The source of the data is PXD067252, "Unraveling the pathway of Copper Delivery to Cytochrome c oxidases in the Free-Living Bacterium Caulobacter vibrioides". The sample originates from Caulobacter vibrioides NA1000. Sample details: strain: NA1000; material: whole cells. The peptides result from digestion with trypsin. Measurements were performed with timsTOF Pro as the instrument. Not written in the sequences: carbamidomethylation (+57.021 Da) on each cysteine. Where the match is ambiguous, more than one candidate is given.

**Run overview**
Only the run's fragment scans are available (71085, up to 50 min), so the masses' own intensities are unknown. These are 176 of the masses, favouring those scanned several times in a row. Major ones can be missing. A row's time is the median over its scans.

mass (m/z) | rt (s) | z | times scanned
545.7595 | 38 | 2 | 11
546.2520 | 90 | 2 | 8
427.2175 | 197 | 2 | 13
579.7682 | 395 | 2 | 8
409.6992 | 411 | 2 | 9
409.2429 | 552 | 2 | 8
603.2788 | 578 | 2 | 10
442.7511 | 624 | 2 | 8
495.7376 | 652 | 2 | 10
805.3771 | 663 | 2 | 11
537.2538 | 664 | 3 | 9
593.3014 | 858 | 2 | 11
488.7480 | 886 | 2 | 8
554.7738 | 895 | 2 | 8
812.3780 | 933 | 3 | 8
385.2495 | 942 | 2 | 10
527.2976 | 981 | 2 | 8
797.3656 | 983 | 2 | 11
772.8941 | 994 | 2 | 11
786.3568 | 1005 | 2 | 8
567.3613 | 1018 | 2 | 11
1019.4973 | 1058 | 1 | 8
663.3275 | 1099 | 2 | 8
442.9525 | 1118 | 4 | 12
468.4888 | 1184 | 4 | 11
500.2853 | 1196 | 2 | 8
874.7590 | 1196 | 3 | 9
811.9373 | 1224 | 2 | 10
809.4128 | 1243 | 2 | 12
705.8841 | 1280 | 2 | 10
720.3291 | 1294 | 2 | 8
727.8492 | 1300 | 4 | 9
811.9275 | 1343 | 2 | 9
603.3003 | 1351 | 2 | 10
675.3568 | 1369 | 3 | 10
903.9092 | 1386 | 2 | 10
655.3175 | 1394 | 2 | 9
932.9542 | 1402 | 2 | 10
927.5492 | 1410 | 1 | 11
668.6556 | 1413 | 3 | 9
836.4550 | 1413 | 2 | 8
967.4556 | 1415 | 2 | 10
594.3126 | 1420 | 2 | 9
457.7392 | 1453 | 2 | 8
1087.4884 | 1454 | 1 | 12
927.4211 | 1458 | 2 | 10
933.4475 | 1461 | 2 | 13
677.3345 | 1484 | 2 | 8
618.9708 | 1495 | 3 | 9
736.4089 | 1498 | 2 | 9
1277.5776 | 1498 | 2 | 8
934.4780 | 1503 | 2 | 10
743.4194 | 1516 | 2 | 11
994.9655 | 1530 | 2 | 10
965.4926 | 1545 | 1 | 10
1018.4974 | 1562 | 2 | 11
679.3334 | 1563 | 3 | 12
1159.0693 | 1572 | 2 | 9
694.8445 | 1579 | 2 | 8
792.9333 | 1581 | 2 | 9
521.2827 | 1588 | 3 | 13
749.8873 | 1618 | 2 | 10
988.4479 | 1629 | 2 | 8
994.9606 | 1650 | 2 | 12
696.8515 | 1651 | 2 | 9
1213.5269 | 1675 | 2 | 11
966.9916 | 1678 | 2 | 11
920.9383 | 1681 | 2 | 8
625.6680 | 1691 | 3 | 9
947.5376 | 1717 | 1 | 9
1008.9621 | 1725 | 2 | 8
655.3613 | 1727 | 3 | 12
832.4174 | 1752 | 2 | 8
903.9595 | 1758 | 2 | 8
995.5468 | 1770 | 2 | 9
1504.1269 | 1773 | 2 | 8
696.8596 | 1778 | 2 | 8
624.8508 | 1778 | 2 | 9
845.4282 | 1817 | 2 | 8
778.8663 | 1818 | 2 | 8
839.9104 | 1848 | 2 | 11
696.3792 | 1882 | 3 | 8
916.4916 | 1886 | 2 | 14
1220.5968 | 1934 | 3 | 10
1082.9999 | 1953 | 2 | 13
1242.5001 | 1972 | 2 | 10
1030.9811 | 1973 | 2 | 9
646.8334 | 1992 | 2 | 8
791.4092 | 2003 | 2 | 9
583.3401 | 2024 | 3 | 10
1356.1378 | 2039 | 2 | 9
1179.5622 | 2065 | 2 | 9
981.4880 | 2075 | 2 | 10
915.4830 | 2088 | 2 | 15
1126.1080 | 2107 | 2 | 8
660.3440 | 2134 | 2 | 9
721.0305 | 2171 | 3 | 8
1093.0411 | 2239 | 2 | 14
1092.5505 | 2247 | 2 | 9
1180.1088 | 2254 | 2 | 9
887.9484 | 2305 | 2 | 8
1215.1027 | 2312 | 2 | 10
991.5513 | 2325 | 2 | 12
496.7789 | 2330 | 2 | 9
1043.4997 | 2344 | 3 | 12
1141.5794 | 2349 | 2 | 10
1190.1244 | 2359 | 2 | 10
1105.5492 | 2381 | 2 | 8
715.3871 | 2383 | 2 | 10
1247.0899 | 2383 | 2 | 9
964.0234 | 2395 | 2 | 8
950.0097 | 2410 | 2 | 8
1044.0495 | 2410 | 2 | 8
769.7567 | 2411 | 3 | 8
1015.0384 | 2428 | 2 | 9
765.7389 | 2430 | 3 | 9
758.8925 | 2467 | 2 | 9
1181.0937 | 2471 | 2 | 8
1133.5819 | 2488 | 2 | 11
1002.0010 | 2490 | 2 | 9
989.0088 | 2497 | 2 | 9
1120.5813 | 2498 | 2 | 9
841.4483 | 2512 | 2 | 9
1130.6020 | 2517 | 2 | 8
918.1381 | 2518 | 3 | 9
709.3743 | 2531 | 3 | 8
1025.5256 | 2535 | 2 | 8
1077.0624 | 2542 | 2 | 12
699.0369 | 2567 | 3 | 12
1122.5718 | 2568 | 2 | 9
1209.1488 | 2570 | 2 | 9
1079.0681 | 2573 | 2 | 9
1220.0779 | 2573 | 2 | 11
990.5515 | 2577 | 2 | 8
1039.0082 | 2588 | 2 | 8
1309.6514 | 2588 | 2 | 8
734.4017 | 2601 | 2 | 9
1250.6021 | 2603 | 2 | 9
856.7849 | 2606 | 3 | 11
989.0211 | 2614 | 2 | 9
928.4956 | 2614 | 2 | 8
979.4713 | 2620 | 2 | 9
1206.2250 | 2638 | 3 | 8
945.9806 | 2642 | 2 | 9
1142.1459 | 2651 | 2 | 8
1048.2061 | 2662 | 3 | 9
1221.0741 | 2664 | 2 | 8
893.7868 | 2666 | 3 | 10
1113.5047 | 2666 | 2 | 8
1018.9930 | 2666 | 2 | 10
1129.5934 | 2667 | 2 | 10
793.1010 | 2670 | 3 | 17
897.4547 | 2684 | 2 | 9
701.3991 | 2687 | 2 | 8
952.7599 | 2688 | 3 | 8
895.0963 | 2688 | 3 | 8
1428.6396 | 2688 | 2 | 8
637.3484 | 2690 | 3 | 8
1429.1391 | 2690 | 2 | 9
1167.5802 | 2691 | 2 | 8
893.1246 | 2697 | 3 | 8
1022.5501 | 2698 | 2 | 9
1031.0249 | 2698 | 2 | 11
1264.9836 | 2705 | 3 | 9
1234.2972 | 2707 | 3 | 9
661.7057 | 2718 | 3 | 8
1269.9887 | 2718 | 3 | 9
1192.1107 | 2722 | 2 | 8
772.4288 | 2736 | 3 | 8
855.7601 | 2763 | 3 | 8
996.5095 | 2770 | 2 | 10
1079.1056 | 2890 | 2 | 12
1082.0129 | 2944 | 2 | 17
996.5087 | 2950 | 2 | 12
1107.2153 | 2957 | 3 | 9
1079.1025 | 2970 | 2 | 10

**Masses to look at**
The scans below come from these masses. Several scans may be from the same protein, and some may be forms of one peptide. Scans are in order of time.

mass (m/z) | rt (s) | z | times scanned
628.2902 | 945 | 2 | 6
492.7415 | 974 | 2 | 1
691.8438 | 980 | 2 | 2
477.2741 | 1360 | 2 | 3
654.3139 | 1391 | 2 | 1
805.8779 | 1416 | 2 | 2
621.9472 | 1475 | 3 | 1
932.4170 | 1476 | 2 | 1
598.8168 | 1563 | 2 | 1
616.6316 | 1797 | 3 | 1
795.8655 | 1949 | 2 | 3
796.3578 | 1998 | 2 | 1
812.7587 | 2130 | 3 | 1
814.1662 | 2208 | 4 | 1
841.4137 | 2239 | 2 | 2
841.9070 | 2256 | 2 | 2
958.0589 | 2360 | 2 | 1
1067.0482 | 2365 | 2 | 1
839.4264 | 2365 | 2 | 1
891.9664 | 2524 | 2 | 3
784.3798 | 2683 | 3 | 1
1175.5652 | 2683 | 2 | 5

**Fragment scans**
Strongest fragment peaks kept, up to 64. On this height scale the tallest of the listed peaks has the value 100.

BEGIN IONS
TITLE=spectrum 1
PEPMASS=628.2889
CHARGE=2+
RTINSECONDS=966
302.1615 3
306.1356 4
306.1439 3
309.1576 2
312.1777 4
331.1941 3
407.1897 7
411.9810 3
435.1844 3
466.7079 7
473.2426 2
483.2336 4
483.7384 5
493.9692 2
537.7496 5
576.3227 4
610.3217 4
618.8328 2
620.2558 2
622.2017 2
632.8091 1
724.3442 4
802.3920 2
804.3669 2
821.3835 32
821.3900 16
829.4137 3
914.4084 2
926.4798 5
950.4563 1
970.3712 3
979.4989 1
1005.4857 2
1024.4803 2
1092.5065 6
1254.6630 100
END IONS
Peaks accounted for:
y2 312.1777
y6 724.3442
y7 821.3900
y10 1092.5065
b3 306.1439
b4 435.1844
y7-NH3 804.3669
y10-H2O++ 537.7496
a4 407.1897
Match: YAAEPPDAEHR, near certain, 99%

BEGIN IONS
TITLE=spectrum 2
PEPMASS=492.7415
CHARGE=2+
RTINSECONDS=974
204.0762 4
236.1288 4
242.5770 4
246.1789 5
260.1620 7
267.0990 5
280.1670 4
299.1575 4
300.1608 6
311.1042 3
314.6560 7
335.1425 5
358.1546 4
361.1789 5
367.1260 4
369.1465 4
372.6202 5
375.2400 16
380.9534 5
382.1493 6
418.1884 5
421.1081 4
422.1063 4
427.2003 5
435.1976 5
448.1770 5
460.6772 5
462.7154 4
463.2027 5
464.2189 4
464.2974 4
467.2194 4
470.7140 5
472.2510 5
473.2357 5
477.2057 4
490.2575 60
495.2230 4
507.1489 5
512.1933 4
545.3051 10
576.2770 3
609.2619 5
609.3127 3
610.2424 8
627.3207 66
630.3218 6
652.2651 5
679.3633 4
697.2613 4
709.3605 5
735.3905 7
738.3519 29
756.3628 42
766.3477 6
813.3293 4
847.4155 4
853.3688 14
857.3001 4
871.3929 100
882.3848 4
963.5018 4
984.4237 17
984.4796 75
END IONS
Peaks accounted for:
y3 375.2400
y4 490.2575
y5 627.3207
y6 756.3628
y7 871.3929
b3 358.1546
b4 495.2230
b5 610.2424
y4-H2O 472.2510
y4-NH3 473.2357
y5-H2O 609.3127
y6-H2O 738.3519
y7-H2O 853.3688
y7-H2O++ 427.2003
b4-H2O 477.2057
precursor 984.4796
Match: IDEHDISR, near certain, 99%

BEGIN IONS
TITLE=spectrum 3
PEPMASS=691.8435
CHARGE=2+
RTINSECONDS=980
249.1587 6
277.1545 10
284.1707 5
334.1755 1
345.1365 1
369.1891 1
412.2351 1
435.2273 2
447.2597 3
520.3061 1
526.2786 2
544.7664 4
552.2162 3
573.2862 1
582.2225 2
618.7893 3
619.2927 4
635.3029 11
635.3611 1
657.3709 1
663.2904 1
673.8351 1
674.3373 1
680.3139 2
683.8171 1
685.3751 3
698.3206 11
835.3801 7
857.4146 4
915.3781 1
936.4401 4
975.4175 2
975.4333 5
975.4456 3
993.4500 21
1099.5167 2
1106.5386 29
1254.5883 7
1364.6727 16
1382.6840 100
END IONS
Peaks accounted for:
y2 284.1707
y4 412.2351
y5 526.2786
y7 698.3206
y8 835.3801
y10 993.4500
y11 1106.5386
y12++ 635.3029
b2 277.1545
b4 447.2597
b8 857.4146
b11 1099.5167
b12++ 618.7893
y7-H2O 680.3139
y10-H2O 975.4333
y11-H2O++ 544.7664
a2 249.1587
precursor 1382.6840
int YLG 334.1755
int YLGT 435.2273
b12++ 13C 619.2927
Match: IYLGTHGDNGAHK, near certain, 99%

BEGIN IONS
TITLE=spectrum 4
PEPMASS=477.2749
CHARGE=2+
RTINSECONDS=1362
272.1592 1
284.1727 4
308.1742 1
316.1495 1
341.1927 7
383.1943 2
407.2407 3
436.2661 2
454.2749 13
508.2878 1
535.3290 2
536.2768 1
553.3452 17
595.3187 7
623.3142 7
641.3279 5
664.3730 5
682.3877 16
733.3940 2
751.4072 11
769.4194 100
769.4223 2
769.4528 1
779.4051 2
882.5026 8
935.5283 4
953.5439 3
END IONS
Peaks accounted for:
y2 284.1727
y3 341.1927
y4 454.2749
y5 553.3452
y6 682.3877
y7 769.4194
y8 882.5026
b3 272.1592
y4-H2O 436.2661
y6-H2O 664.3730
y7-H2O 751.4072
b4-H2O 383.1943
precursor 953.5439
int SEV 316.1495
int VLGH 407.2407
Match: ALSEVLGHK, near certain, 99%

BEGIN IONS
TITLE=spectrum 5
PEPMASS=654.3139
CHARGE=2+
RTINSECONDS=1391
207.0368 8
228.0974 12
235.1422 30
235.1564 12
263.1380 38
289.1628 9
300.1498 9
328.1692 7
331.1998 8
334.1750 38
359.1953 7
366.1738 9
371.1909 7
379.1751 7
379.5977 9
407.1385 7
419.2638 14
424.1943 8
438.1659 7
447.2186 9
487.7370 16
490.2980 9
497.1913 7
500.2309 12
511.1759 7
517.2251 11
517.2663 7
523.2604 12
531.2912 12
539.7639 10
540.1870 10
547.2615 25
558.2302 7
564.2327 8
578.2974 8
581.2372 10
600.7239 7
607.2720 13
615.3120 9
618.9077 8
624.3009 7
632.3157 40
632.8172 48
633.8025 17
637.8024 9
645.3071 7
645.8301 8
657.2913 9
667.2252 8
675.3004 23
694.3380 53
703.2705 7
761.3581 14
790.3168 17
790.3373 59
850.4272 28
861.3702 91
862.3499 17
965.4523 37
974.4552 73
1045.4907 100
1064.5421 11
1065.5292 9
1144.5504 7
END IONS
Peaks accounted for:
y7 790.3168
y9 1045.4907
y10 1144.5504
b2 263.1380
a2 235.1422
precursor-H2O++ 645.3071
Match: YVRVCPDADGR, very likely, 85%

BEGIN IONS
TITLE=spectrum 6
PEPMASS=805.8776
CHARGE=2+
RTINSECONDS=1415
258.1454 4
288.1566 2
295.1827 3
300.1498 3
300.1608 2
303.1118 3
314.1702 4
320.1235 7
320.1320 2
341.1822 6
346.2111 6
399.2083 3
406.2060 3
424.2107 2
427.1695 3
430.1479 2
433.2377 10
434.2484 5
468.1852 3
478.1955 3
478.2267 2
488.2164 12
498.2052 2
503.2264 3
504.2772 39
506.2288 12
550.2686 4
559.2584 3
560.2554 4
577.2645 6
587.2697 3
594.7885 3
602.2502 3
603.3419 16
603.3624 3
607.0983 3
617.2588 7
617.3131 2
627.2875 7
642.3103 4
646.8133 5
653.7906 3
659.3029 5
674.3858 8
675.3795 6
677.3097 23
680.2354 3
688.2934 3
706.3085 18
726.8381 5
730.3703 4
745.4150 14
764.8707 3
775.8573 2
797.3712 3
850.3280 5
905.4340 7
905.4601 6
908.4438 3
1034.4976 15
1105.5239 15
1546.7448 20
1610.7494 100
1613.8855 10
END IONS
Peaks accounted for:
y4 346.2111
y5 433.2377
y6 504.2772
y7 603.3419
y8 674.3858
y9 745.4150
y10 905.4601
y11 1034.4976
y12 1105.5239
y14++ 677.3097
y15++ 726.8381
b3 258.1454
b5 506.2288
b6 577.2645
b7 706.3085
b4-H2O 341.1822
b5-H2O 488.2164
b6-H2O 559.2584
b7-CH4SO 642.3103
b7-H2O 688.2934
precursor-NH3++ 797.3712
precursor 1610.7494
int SVT 288.1566
int CAA 303.1118
Match: ASVTM(ox)AECAAVASGAAK, near certain, 99%

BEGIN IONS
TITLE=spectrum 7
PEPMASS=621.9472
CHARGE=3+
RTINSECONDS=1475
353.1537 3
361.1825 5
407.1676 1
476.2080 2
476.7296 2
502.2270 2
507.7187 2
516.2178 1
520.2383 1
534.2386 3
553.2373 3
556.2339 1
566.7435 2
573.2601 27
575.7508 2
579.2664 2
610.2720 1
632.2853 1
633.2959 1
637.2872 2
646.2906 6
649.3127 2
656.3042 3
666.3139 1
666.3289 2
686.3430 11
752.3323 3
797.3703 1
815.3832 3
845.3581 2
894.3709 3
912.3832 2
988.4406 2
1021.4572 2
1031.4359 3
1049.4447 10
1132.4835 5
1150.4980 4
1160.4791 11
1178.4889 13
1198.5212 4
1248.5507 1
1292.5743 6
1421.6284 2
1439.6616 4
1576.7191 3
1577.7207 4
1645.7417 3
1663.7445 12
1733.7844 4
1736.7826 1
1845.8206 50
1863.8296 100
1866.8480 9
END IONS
Peaks accounted for:
y3 361.1825
y4 476.2080
y5 573.2601
y6 686.3430
y7 815.3832
y8++ 476.7296
y9++ 534.2386
y10 1198.5212
y11++ 656.3042
y12 1439.6616
y13 1576.7191
y14 1663.7445
b5 553.2373
b6 666.3139
b7 797.3703
b8 912.3832
b9 1049.4447
b10 1178.4889
b11++ 646.2906
b13++ 752.3323
b15++ 845.3581
y5-NH3 556.2339
y12-H2O 1421.6284
y14-H2O 1645.7417
b4-H2O 407.1676
b8-H2O 894.3709
b9-H2O 1031.4359
b9-H2O++ 516.2178
b10-H2O 1160.4791
b11-H2O++ 637.2872
a9 1021.4572
a10 1150.4980
precursor 1863.8296
int SHQ 353.1537
y13 13C 1577.7207
Match: EASHQLMDHELPDADR, near certain, 99%

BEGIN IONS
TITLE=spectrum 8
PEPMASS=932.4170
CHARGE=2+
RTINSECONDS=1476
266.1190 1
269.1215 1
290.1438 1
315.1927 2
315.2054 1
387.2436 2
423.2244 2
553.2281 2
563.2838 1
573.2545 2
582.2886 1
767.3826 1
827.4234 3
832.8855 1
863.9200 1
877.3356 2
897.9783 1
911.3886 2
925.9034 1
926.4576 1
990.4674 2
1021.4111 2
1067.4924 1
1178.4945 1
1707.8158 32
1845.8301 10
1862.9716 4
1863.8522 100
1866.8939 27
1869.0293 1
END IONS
Same neutral mass as scan 7, at another charge and at about the same time. Shared peaks include that scan's b5, b10 and y5.
Peaks accounted for:
y2 290.1438
y5 573.2545
y9 1067.4924
b5 553.2281
b10 1178.4945
Match: EASHQLMDHELPDADR, very likely, 90%

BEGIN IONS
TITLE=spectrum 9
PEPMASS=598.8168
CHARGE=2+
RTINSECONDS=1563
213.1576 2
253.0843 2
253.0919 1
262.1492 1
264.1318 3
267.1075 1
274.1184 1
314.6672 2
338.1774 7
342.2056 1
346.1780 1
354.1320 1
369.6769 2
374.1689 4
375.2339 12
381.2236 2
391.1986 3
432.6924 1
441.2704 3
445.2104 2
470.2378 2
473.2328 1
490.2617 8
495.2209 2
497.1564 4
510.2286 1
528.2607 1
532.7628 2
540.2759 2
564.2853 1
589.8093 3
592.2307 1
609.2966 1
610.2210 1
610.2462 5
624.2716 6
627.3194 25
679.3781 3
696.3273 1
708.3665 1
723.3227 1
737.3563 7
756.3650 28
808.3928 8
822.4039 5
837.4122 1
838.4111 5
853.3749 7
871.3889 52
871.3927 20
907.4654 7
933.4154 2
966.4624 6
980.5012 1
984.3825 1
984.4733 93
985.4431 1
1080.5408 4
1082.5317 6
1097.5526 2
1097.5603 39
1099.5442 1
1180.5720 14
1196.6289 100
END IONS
Relative to scan 2, this peptide measures about 212.15 Da heavier. Recurring here: scan 2's y3, y4, y5, y6 and y7. Shifted by that mass: scan 2's b5 to 822.4039 (b7 here).
Peaks accounted for:
y2 262.1492
y3 375.2339
y4 490.2617
y5 627.3194
y6 756.3650
y7 871.3889
y8 984.4733
y9 1097.5603
b2 213.1576
b4 441.2704
b7 822.4039
y4-NH3 473.2328
y6-H2O++ 369.6769
y7-H2O 853.3749
y8-H2O 966.4624
y9-NH3 1080.5408
y9-H2O++ 540.2759
precursor-H2O++ 589.8093
precursor 1196.6289
int HD 253.0919
int EH 267.1075
int IDEH 495.2209
Match: VLIDEHDISR, near certain, 99%
Probably mixed in: QYVAINGDYR (2+, m/z 599.80): b3 391.1986, y4 510.2286, y5 624.2716, y6 737.3563, y7 808.3928, y8 907.4654

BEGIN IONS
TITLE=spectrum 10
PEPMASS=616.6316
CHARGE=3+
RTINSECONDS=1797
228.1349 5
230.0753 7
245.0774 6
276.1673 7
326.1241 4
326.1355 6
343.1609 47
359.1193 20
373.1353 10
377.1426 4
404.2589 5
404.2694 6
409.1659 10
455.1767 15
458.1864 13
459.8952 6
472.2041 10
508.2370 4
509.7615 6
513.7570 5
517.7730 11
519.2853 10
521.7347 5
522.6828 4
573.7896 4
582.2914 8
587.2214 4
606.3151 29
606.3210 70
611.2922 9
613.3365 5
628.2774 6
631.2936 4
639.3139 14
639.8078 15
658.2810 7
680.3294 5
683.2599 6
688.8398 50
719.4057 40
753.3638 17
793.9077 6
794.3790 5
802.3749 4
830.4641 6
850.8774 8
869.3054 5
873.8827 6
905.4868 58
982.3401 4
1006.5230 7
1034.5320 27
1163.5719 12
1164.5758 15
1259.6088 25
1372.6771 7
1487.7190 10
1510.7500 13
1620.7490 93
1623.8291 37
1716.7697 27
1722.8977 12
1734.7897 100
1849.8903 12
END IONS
Peaks accounted for:
y2 276.1673
y3 404.2589
y4 519.2853
y5 606.3210
y6 719.4057
y7 905.4868
y8 1034.5320
y8++ 517.7730
y9 1163.5719
y9++ 582.2914
y10++ 639.3139
y11++ 688.8398
y12++ 753.3638
y13 1620.7490
y14 1734.7897
b2 228.1349
b3 343.1609
b4 472.2041
y10-H2O 1259.6088
y11-NH3++ 680.3294
y12-H2O 1487.7190
y13-NH3++ 802.3749
y14-H2O 1716.7697
b3-NH3 326.1355
b4-NH3 455.1767
int ND 230.0753
int DE 245.0774
int NDE 359.1193
int NEE 373.1353
int NDEV 458.1864
y9 13C 1164.5758
Match: INDEVNEEWISDKTR, near certain, 99%

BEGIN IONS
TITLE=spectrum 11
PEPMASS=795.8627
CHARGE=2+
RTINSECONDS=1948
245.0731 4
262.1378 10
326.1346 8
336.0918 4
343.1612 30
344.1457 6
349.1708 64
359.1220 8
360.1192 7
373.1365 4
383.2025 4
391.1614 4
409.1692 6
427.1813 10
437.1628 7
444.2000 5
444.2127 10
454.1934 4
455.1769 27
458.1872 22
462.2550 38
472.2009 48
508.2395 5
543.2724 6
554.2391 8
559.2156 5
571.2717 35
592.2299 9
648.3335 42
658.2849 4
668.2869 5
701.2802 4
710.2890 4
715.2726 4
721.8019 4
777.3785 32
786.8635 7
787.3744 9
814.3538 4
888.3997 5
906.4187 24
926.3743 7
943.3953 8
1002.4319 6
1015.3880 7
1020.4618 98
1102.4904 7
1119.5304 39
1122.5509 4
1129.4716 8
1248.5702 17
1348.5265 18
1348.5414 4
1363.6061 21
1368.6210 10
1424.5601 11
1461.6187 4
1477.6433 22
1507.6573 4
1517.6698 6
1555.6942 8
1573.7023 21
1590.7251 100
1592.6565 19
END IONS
Compared with scan 10, this peptide measures about 257.16 Da lighter. Recurring here: that scan's b3 and b4. Shifted by that mass: that scan's y6 to 462.2550 (y4 here), y7 to 648.3335 (y5 here), y8 to 777.3785 (y6 here), y9 to 906.4187 (y7 here), y13 to 1363.6061 (y11 here).
Peaks accounted for:
y2 262.1378
y3 349.1708
y4 462.2550
y5 648.3335
y6 777.3785
y7 906.4187
y8 1020.4618
y9 1119.5304
y10 1248.5702
y11 1363.6061
y12 1477.6433
b3 343.1612
b4 472.2009
b5 571.2717
b7 814.3538
b8 943.3953
b9 1129.4716
y7-H2O 888.3997
b3-NH3 326.1346
b4-H2O 454.1934
b4-NH3 455.1769
b5-NH3 554.2391
b6-NH3 668.2869
b8-NH3 926.3743
a5 543.2724
precursor-H2O++ 786.8635
precursor 1590.7251
int DEV 344.1457
int NDE 359.1220
int NEE 373.1365
int NDEV 458.1872
int NEEW 559.2156
Match: INDEVNEEWISDK, near certain, 99%

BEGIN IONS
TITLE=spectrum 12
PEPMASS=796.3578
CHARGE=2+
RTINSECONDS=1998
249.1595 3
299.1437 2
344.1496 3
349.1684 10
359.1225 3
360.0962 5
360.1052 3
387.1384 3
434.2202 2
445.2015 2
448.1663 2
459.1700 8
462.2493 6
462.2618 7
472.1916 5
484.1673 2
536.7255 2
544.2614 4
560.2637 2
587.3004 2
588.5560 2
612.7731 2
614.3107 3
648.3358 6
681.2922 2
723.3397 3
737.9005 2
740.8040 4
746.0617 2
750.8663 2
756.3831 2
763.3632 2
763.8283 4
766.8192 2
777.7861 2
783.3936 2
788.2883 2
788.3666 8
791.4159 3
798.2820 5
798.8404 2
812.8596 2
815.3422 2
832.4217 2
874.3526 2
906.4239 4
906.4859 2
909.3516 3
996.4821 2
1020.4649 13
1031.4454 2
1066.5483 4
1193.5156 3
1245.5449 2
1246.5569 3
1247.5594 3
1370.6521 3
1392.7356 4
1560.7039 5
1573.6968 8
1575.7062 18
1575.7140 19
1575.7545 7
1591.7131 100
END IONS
Relative to scan 11, the neutral mass is about 0.99 Da heavier. Recurring here: scan 11's y3, y4, y5, y7 and y8. Shifted by that mass: scan 11's b3 to 344.1496, b7 to 815.3422.
Peaks accounted for:
y3 349.1684
y4 462.2618
y5 648.3358
y7 906.4239
y8 1020.4649
y9++ 560.2637
b3 344.1496
b7 815.3422
y7-NH3++ 445.2015
precursor 1591.7131
Match: IN(deam)DEVNEEWISDK, very likely, 85%

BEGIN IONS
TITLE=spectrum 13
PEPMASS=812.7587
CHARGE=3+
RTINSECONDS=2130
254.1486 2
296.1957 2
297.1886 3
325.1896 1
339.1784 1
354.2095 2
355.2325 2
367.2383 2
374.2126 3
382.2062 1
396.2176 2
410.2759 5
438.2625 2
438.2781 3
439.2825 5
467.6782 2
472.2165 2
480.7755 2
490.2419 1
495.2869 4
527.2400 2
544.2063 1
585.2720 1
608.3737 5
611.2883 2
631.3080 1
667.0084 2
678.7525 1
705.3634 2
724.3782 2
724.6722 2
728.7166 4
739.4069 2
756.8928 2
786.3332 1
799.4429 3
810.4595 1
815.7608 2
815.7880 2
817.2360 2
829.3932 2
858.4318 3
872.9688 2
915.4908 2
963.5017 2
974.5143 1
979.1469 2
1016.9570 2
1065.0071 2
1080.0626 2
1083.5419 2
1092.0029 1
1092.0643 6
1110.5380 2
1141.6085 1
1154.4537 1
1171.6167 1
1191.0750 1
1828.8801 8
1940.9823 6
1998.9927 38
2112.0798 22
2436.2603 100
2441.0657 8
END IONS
Peaks accounted for:
y4 374.2126
y16 1828.8801
y18 1998.9927
y19 2112.0798
y20++ 1092.0643
y21++ 1141.6085
b3 254.1486
b4 325.1896
b5 438.2781
b6 495.2869
b7 608.3737
b11 1110.5380
b18++ 974.5143
y5-NH3 472.2165
y20-NH3++ 1083.5419
a4 297.1886
a5 410.2759
precursor 2436.2603
int ALGI 355.2325
Match: GPVALGIDYSHRPLTEQLDAGAR, very likely, 90%

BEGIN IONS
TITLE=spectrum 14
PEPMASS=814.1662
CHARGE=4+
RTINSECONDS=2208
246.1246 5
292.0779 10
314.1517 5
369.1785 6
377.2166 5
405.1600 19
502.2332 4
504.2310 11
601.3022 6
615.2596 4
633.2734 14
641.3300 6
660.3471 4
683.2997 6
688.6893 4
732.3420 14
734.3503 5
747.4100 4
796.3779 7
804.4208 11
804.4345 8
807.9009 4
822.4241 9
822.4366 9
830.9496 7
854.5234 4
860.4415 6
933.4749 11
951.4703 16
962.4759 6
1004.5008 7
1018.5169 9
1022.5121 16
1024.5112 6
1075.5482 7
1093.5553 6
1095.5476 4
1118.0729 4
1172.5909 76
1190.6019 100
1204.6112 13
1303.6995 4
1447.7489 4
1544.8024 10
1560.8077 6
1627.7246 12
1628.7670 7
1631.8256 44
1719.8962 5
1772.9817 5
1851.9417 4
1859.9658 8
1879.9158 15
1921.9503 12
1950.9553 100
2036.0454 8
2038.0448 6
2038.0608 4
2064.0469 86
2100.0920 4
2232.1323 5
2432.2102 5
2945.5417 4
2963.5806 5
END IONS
Peaks accounted for:
y7 822.4366
y8 951.4703
y9 1022.5121
y10 1093.5553
y11 1190.6019
y12 1303.6995
b2 292.0779
b3 405.1600
b4 504.2310
b5 633.2734
b6 732.3420
b7 860.4415
b16 1719.8962
b17 1879.9158
b18 1950.9553
b19 2064.0469
b19+++ 688.6893
b21 2232.1323
b23 2432.2102
y3-H2O 377.2166
y6-H2O 747.4100
y7-H2O 804.4208
y8-H2O 933.4749
y9-H2O 1004.5008
y10-H2O 1075.5482
y11-H2O 1172.5909
y28-NH3 2945.5417
b5-H2O 615.2596
b12-NH3++ 660.3471
b14-NH3 1544.8024
a19 2036.0454
int PAAE 369.1785
int CLVE 502.2332
Match: MCLVEVKPGPPKPQASCALPAAEGQEIFTK, very likely, 90%

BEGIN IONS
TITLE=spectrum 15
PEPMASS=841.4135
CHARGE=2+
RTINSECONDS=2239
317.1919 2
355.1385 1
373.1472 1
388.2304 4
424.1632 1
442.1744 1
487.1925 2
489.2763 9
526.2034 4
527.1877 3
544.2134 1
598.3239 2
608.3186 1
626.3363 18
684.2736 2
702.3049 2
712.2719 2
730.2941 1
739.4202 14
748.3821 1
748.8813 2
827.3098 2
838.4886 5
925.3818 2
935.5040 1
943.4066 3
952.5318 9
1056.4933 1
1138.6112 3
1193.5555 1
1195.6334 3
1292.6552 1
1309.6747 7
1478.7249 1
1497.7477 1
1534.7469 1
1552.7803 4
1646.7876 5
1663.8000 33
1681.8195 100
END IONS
Peaks accounted for:
y3 317.1919
y4 388.2304
y5 489.2763
y6 626.3363
y7 739.4202
y8 838.4886
y9 952.5318
y10 1138.6112
y11 1195.6334
y11++ 598.3239
y12 1309.6747
y13++ 748.3821
y14 1552.7803
b3 373.1472
b4 487.1925
b5 544.2134
b6 730.2941
b8 943.4066
b9 1056.4933
b10 1193.5555
y9-NH3 935.5040
y12-NH3 1292.6552
y13-NH3 1478.7249
b3-H2O 355.1385
b5-H2O 526.2034
b5-NH3 527.1877
b7-NH3 827.3098
precursor 1681.8195
y13++ 13C 748.8813
Match: EGWNGWNVLHTAAAR, near certain, 99%

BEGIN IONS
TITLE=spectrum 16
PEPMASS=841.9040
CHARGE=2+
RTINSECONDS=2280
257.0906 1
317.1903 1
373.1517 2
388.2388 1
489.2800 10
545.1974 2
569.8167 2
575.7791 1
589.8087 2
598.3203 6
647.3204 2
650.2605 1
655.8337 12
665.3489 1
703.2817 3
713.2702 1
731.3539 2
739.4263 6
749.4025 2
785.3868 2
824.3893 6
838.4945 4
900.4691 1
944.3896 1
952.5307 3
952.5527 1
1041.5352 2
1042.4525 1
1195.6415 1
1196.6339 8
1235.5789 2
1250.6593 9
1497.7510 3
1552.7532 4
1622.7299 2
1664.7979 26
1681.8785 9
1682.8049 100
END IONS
Compared with scan 15, the neutral mass is about 0.98 Da heavier. The peaks in common include scan 15's b3, y3, y5, y7, y8, y9, y11 and y11++. Shifted by that mass: that scan's b5 to 545.1974, b8 to 944.3896.
Peaks accounted for:
y3 317.1903
y5 489.2800
y7 739.4263
y8 838.4945
y9 952.5307
y10++ 569.8167
y11 1195.6415
y11++ 598.3203
y12++ 655.8337
b3 373.1517
b5 545.1974
b8 944.3896
y11-NH3++ 589.8087
y12-NH3++ 647.3204
b6-H2O 713.2702
precursor 1682.8049
Match: EGWN(deam)GWNVLHTAAAR, near certain, 99%

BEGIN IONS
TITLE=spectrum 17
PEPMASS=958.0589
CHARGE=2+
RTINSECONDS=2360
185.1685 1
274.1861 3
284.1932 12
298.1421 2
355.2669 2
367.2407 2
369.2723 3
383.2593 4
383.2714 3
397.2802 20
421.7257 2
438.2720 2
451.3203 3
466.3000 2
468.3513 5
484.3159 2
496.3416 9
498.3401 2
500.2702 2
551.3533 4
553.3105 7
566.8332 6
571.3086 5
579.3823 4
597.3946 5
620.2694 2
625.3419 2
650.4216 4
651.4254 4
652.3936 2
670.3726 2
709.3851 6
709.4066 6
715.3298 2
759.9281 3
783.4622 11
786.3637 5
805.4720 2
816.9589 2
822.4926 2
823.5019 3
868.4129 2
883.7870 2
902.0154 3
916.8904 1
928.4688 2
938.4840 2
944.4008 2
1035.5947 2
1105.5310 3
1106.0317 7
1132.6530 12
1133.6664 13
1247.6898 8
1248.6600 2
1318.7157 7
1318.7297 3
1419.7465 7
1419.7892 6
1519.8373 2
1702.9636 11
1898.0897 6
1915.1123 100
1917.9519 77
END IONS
Peaks accounted for:
y4 553.3105
y5 652.3936
y6 709.4066
y7 822.4926
y9 1035.5947
y10 1132.6530
y10++ 566.8332
y11 1247.6898
y12 1318.7157
y13 1419.7892
y14++ 759.9281
y16 1702.9636
b3 284.1932
b4 397.2802
b5 496.3416
b6 597.3946
b8 783.4622
y7-NH3 805.4720
b6-H2O 579.3823
b7-H2O 650.4216
a5 468.3513
precursor 1915.1123
Match: IVALVTADPNVLGVHQLR, near certain, 99%

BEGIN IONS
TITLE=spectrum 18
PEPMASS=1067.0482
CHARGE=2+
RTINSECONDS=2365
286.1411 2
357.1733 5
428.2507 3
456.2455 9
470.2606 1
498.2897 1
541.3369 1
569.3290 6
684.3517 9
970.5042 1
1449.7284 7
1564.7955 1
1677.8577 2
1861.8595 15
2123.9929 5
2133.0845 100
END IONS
Peaks accounted for:
y8 970.5042
y13 1449.7284
y15 1677.8577
b3 286.1411
b4 357.1733
b5 456.2455
b6 569.3290
b7 684.3517
a5 428.2507
a6 541.3369
precursor 2133.0845
Match: GEVAVIDPGPDLPEHFEALK, very likely, 90%

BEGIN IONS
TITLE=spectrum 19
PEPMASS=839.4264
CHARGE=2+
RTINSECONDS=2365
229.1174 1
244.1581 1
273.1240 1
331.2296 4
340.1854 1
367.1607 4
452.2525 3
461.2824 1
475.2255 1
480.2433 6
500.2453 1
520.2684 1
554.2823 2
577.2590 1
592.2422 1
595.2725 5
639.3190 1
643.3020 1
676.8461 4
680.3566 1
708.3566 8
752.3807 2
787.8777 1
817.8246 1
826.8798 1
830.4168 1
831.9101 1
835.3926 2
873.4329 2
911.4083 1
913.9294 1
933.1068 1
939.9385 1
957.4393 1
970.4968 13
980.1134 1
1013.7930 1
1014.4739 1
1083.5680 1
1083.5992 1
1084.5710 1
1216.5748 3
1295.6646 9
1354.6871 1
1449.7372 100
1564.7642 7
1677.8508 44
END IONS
Peaks accounted for:
y3 331.2296
y7 873.4329
y8 970.4968
y9 1083.5680
y11 1295.6646
y12++ 676.8461
y13 1449.7372
y14 1564.7642
b2 229.1174
b5 480.2433
b6 595.2725
b7 708.3566
b6-H2O 577.2590
a5 452.2525
a7 680.3566
precursor-H2O++ 830.4168
precursor 1677.8508
int LPE 340.1854
int DPGP 367.1607
y9 13C 1084.5710
Match: IDPGPDLPEHFEALK, near certain, 99%

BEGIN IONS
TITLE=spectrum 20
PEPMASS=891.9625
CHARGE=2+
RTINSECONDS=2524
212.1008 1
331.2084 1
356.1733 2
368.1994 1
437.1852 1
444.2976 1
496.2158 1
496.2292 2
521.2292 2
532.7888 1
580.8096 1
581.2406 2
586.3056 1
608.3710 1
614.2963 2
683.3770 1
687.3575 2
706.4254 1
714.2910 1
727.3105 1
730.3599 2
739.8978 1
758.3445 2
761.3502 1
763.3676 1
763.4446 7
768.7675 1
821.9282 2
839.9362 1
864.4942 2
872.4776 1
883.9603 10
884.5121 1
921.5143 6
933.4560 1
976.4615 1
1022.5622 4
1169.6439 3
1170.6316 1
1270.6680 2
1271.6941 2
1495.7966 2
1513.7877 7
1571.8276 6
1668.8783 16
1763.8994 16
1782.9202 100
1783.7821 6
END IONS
Peaks accounted for:
y3 331.2084
y4 444.2976
y6 706.4254
y7 763.4446
y8 864.4942
y9 921.5143
y10 1022.5622
y11 1169.6439
y12 1270.6680
y15 1571.8276
y16 1668.8783
b2 212.1008
b6 614.2963
b7 761.3502
b5-NH3 496.2158
precursor 1782.9202
Match: NPGPFTFTGTGVYIVGR, near certain, 99%

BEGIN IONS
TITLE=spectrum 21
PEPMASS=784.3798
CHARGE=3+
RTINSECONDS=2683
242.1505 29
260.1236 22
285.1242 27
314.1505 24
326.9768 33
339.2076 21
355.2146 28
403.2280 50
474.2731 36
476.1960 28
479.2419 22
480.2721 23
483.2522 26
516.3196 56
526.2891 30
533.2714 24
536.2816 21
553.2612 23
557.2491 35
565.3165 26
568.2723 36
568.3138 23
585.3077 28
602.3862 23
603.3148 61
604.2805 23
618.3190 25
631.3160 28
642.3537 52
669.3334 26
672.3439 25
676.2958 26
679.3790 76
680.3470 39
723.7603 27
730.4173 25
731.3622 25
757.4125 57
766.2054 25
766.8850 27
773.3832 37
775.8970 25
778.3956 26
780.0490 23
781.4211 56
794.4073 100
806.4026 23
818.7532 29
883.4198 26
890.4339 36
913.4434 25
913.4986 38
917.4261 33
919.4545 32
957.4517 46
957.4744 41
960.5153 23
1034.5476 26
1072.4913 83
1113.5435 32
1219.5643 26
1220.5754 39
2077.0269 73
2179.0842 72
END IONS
Peaks accounted for:
y5 403.2280
y6 516.3196
y7 679.3790
y8 794.4073
y9 957.4744
y9++ 479.2419
y10 1072.4913
y11 1219.5643
b5 474.2731
b6 603.3148
b7 731.3622
b9 917.4261
b6-H2O 585.3077
b11-H2O 1113.5435
int LGA 242.1505
y11 13C 1220.5754
Match: FGVIGEQADLTFDYDYLGAGAK selected as M+1, near certain, 99%

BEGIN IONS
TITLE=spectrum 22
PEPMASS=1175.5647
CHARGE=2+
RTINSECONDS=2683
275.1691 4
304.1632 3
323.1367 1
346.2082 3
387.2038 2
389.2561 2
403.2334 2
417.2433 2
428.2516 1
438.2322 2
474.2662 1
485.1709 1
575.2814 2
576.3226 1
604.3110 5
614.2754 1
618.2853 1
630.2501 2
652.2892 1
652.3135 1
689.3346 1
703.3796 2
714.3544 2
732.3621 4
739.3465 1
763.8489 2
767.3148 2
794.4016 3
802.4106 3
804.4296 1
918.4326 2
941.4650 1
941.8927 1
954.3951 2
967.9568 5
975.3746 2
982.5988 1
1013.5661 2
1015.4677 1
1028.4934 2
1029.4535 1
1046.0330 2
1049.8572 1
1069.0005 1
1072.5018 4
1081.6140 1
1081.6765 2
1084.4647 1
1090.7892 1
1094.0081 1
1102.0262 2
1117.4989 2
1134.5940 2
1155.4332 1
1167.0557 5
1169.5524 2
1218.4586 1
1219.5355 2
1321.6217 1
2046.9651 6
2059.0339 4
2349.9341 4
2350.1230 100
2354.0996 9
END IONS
Peaks accounted for:
y3 275.1691
y4 346.2082
y5 403.2334
y8 794.4016
y10 1072.5018
y19 2046.9651
y21++ 1102.0262
b3 304.1632
b4 417.2433
b5 474.2662
b8 802.4106
y12-NH3++ 652.2892
y19-NH3++ 1015.4677
b7-NH3 714.3544
a4 389.2561
precursor-NH3++ 1167.0557
precursor 2350.1230
Match: FGVIGEQADLTFDYDYLGAGAK, very likely, 90%

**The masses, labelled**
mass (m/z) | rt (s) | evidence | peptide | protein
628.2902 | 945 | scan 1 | YAAEPPDAEHR | Cation efflux family transporter (A0A0H3CFU7)
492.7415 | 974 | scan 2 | IDEHDISR | CCNA_02521
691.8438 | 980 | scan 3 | IYLGTHGDNGAHK | nuoG
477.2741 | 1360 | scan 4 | ALSEVLGHK | nuoG
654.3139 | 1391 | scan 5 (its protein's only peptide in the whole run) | YVRVCPDADGR | 17 kDa surface antigen (A0A258D5B6) (rests on one peptide)
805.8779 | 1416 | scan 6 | ASVTM(ox)AECAAVASGAAK | nuoG
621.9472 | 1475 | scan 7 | EASHQLMDHELPDADR | Cation efflux family transporter (A0A0H3CFU7)
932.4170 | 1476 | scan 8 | EASHQLMDHELPDADR | Cation efflux family transporter (A0A0H3CFU7)
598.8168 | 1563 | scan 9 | VLIDEHDISR | CCNA_02521
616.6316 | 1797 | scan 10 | INDEVNEEWISDKTR | nuoG
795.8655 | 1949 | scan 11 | INDEVNEEWISDK | nuoG
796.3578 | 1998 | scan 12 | IN(deam)DEVNEEWISDK | nuoG
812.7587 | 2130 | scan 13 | GPVALGIDYSHRPLTEQLDAGAR | Phosphatidylinositol-specific phospholipase C1-like protein (A0A0H3CC17)
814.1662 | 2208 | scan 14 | MCLVEVKPGPPKPQASCALPAAEGQEIFTK | nuoG
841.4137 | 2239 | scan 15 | EGWNGWNVLHTAAAR | nuoG
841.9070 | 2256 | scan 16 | EGWN(deam)GWNVLHTAAAR | nuoG
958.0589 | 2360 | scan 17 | IVALVTADPNVLGVHQLR | Cation efflux family transporter (A0A0H3CFU7)
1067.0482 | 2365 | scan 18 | GEVAVIDPGPDLPEHFEALK | Hydroxyacylglutathione hydrolase (A0A0H3C530)
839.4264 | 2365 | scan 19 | IDPGPDLPEHFEALK | Hydroxyacylglutathione hydrolase (A0A0H3C530)
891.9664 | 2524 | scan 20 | NPGPFTFTGTGVYIVGR | Hydroxyacylglutathione hydrolase (A0A0H3C530)
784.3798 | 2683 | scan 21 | FGVIGEQADLTFDYDYLGAGAK selected as M+1 | nuoG
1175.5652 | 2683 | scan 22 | FGVIGEQADLTFDYDYLGAGAK | nuoG

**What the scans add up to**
- Scans 1, 7, 8 and 17: 3 peptides of Cation efflux family transporter (CCNA_03756, A0A0H3CFU7). These scans cover residues 67-77, 206-221 and 224-241 of its 309 residues.
- Scans 2 and 9: 2 peptides of Putative pre-16S rRNA nuclease (CCNA_02521, B8GZJ7). These scans cover residues 121-130 of its 156 residues.
- Scans 3, 4, 6, 10, 11, 12, 14, 15, 16, 21 and 22: 8 peptides of NADH-quinone oxidoreductase (nuoG, A0A0H3C8S6). These scans cover residues 47-76, 248-262, 397-418, 473-487, 534-546, 592-600 and 666-682 of its 686 residues.
- Scans 18, 19 and 20: 3 peptides of Hydroxyacylglutathione hydrolase (CCNA_00971, A0A0H3C530). These scans cover residues 29-65 of its 297 residues.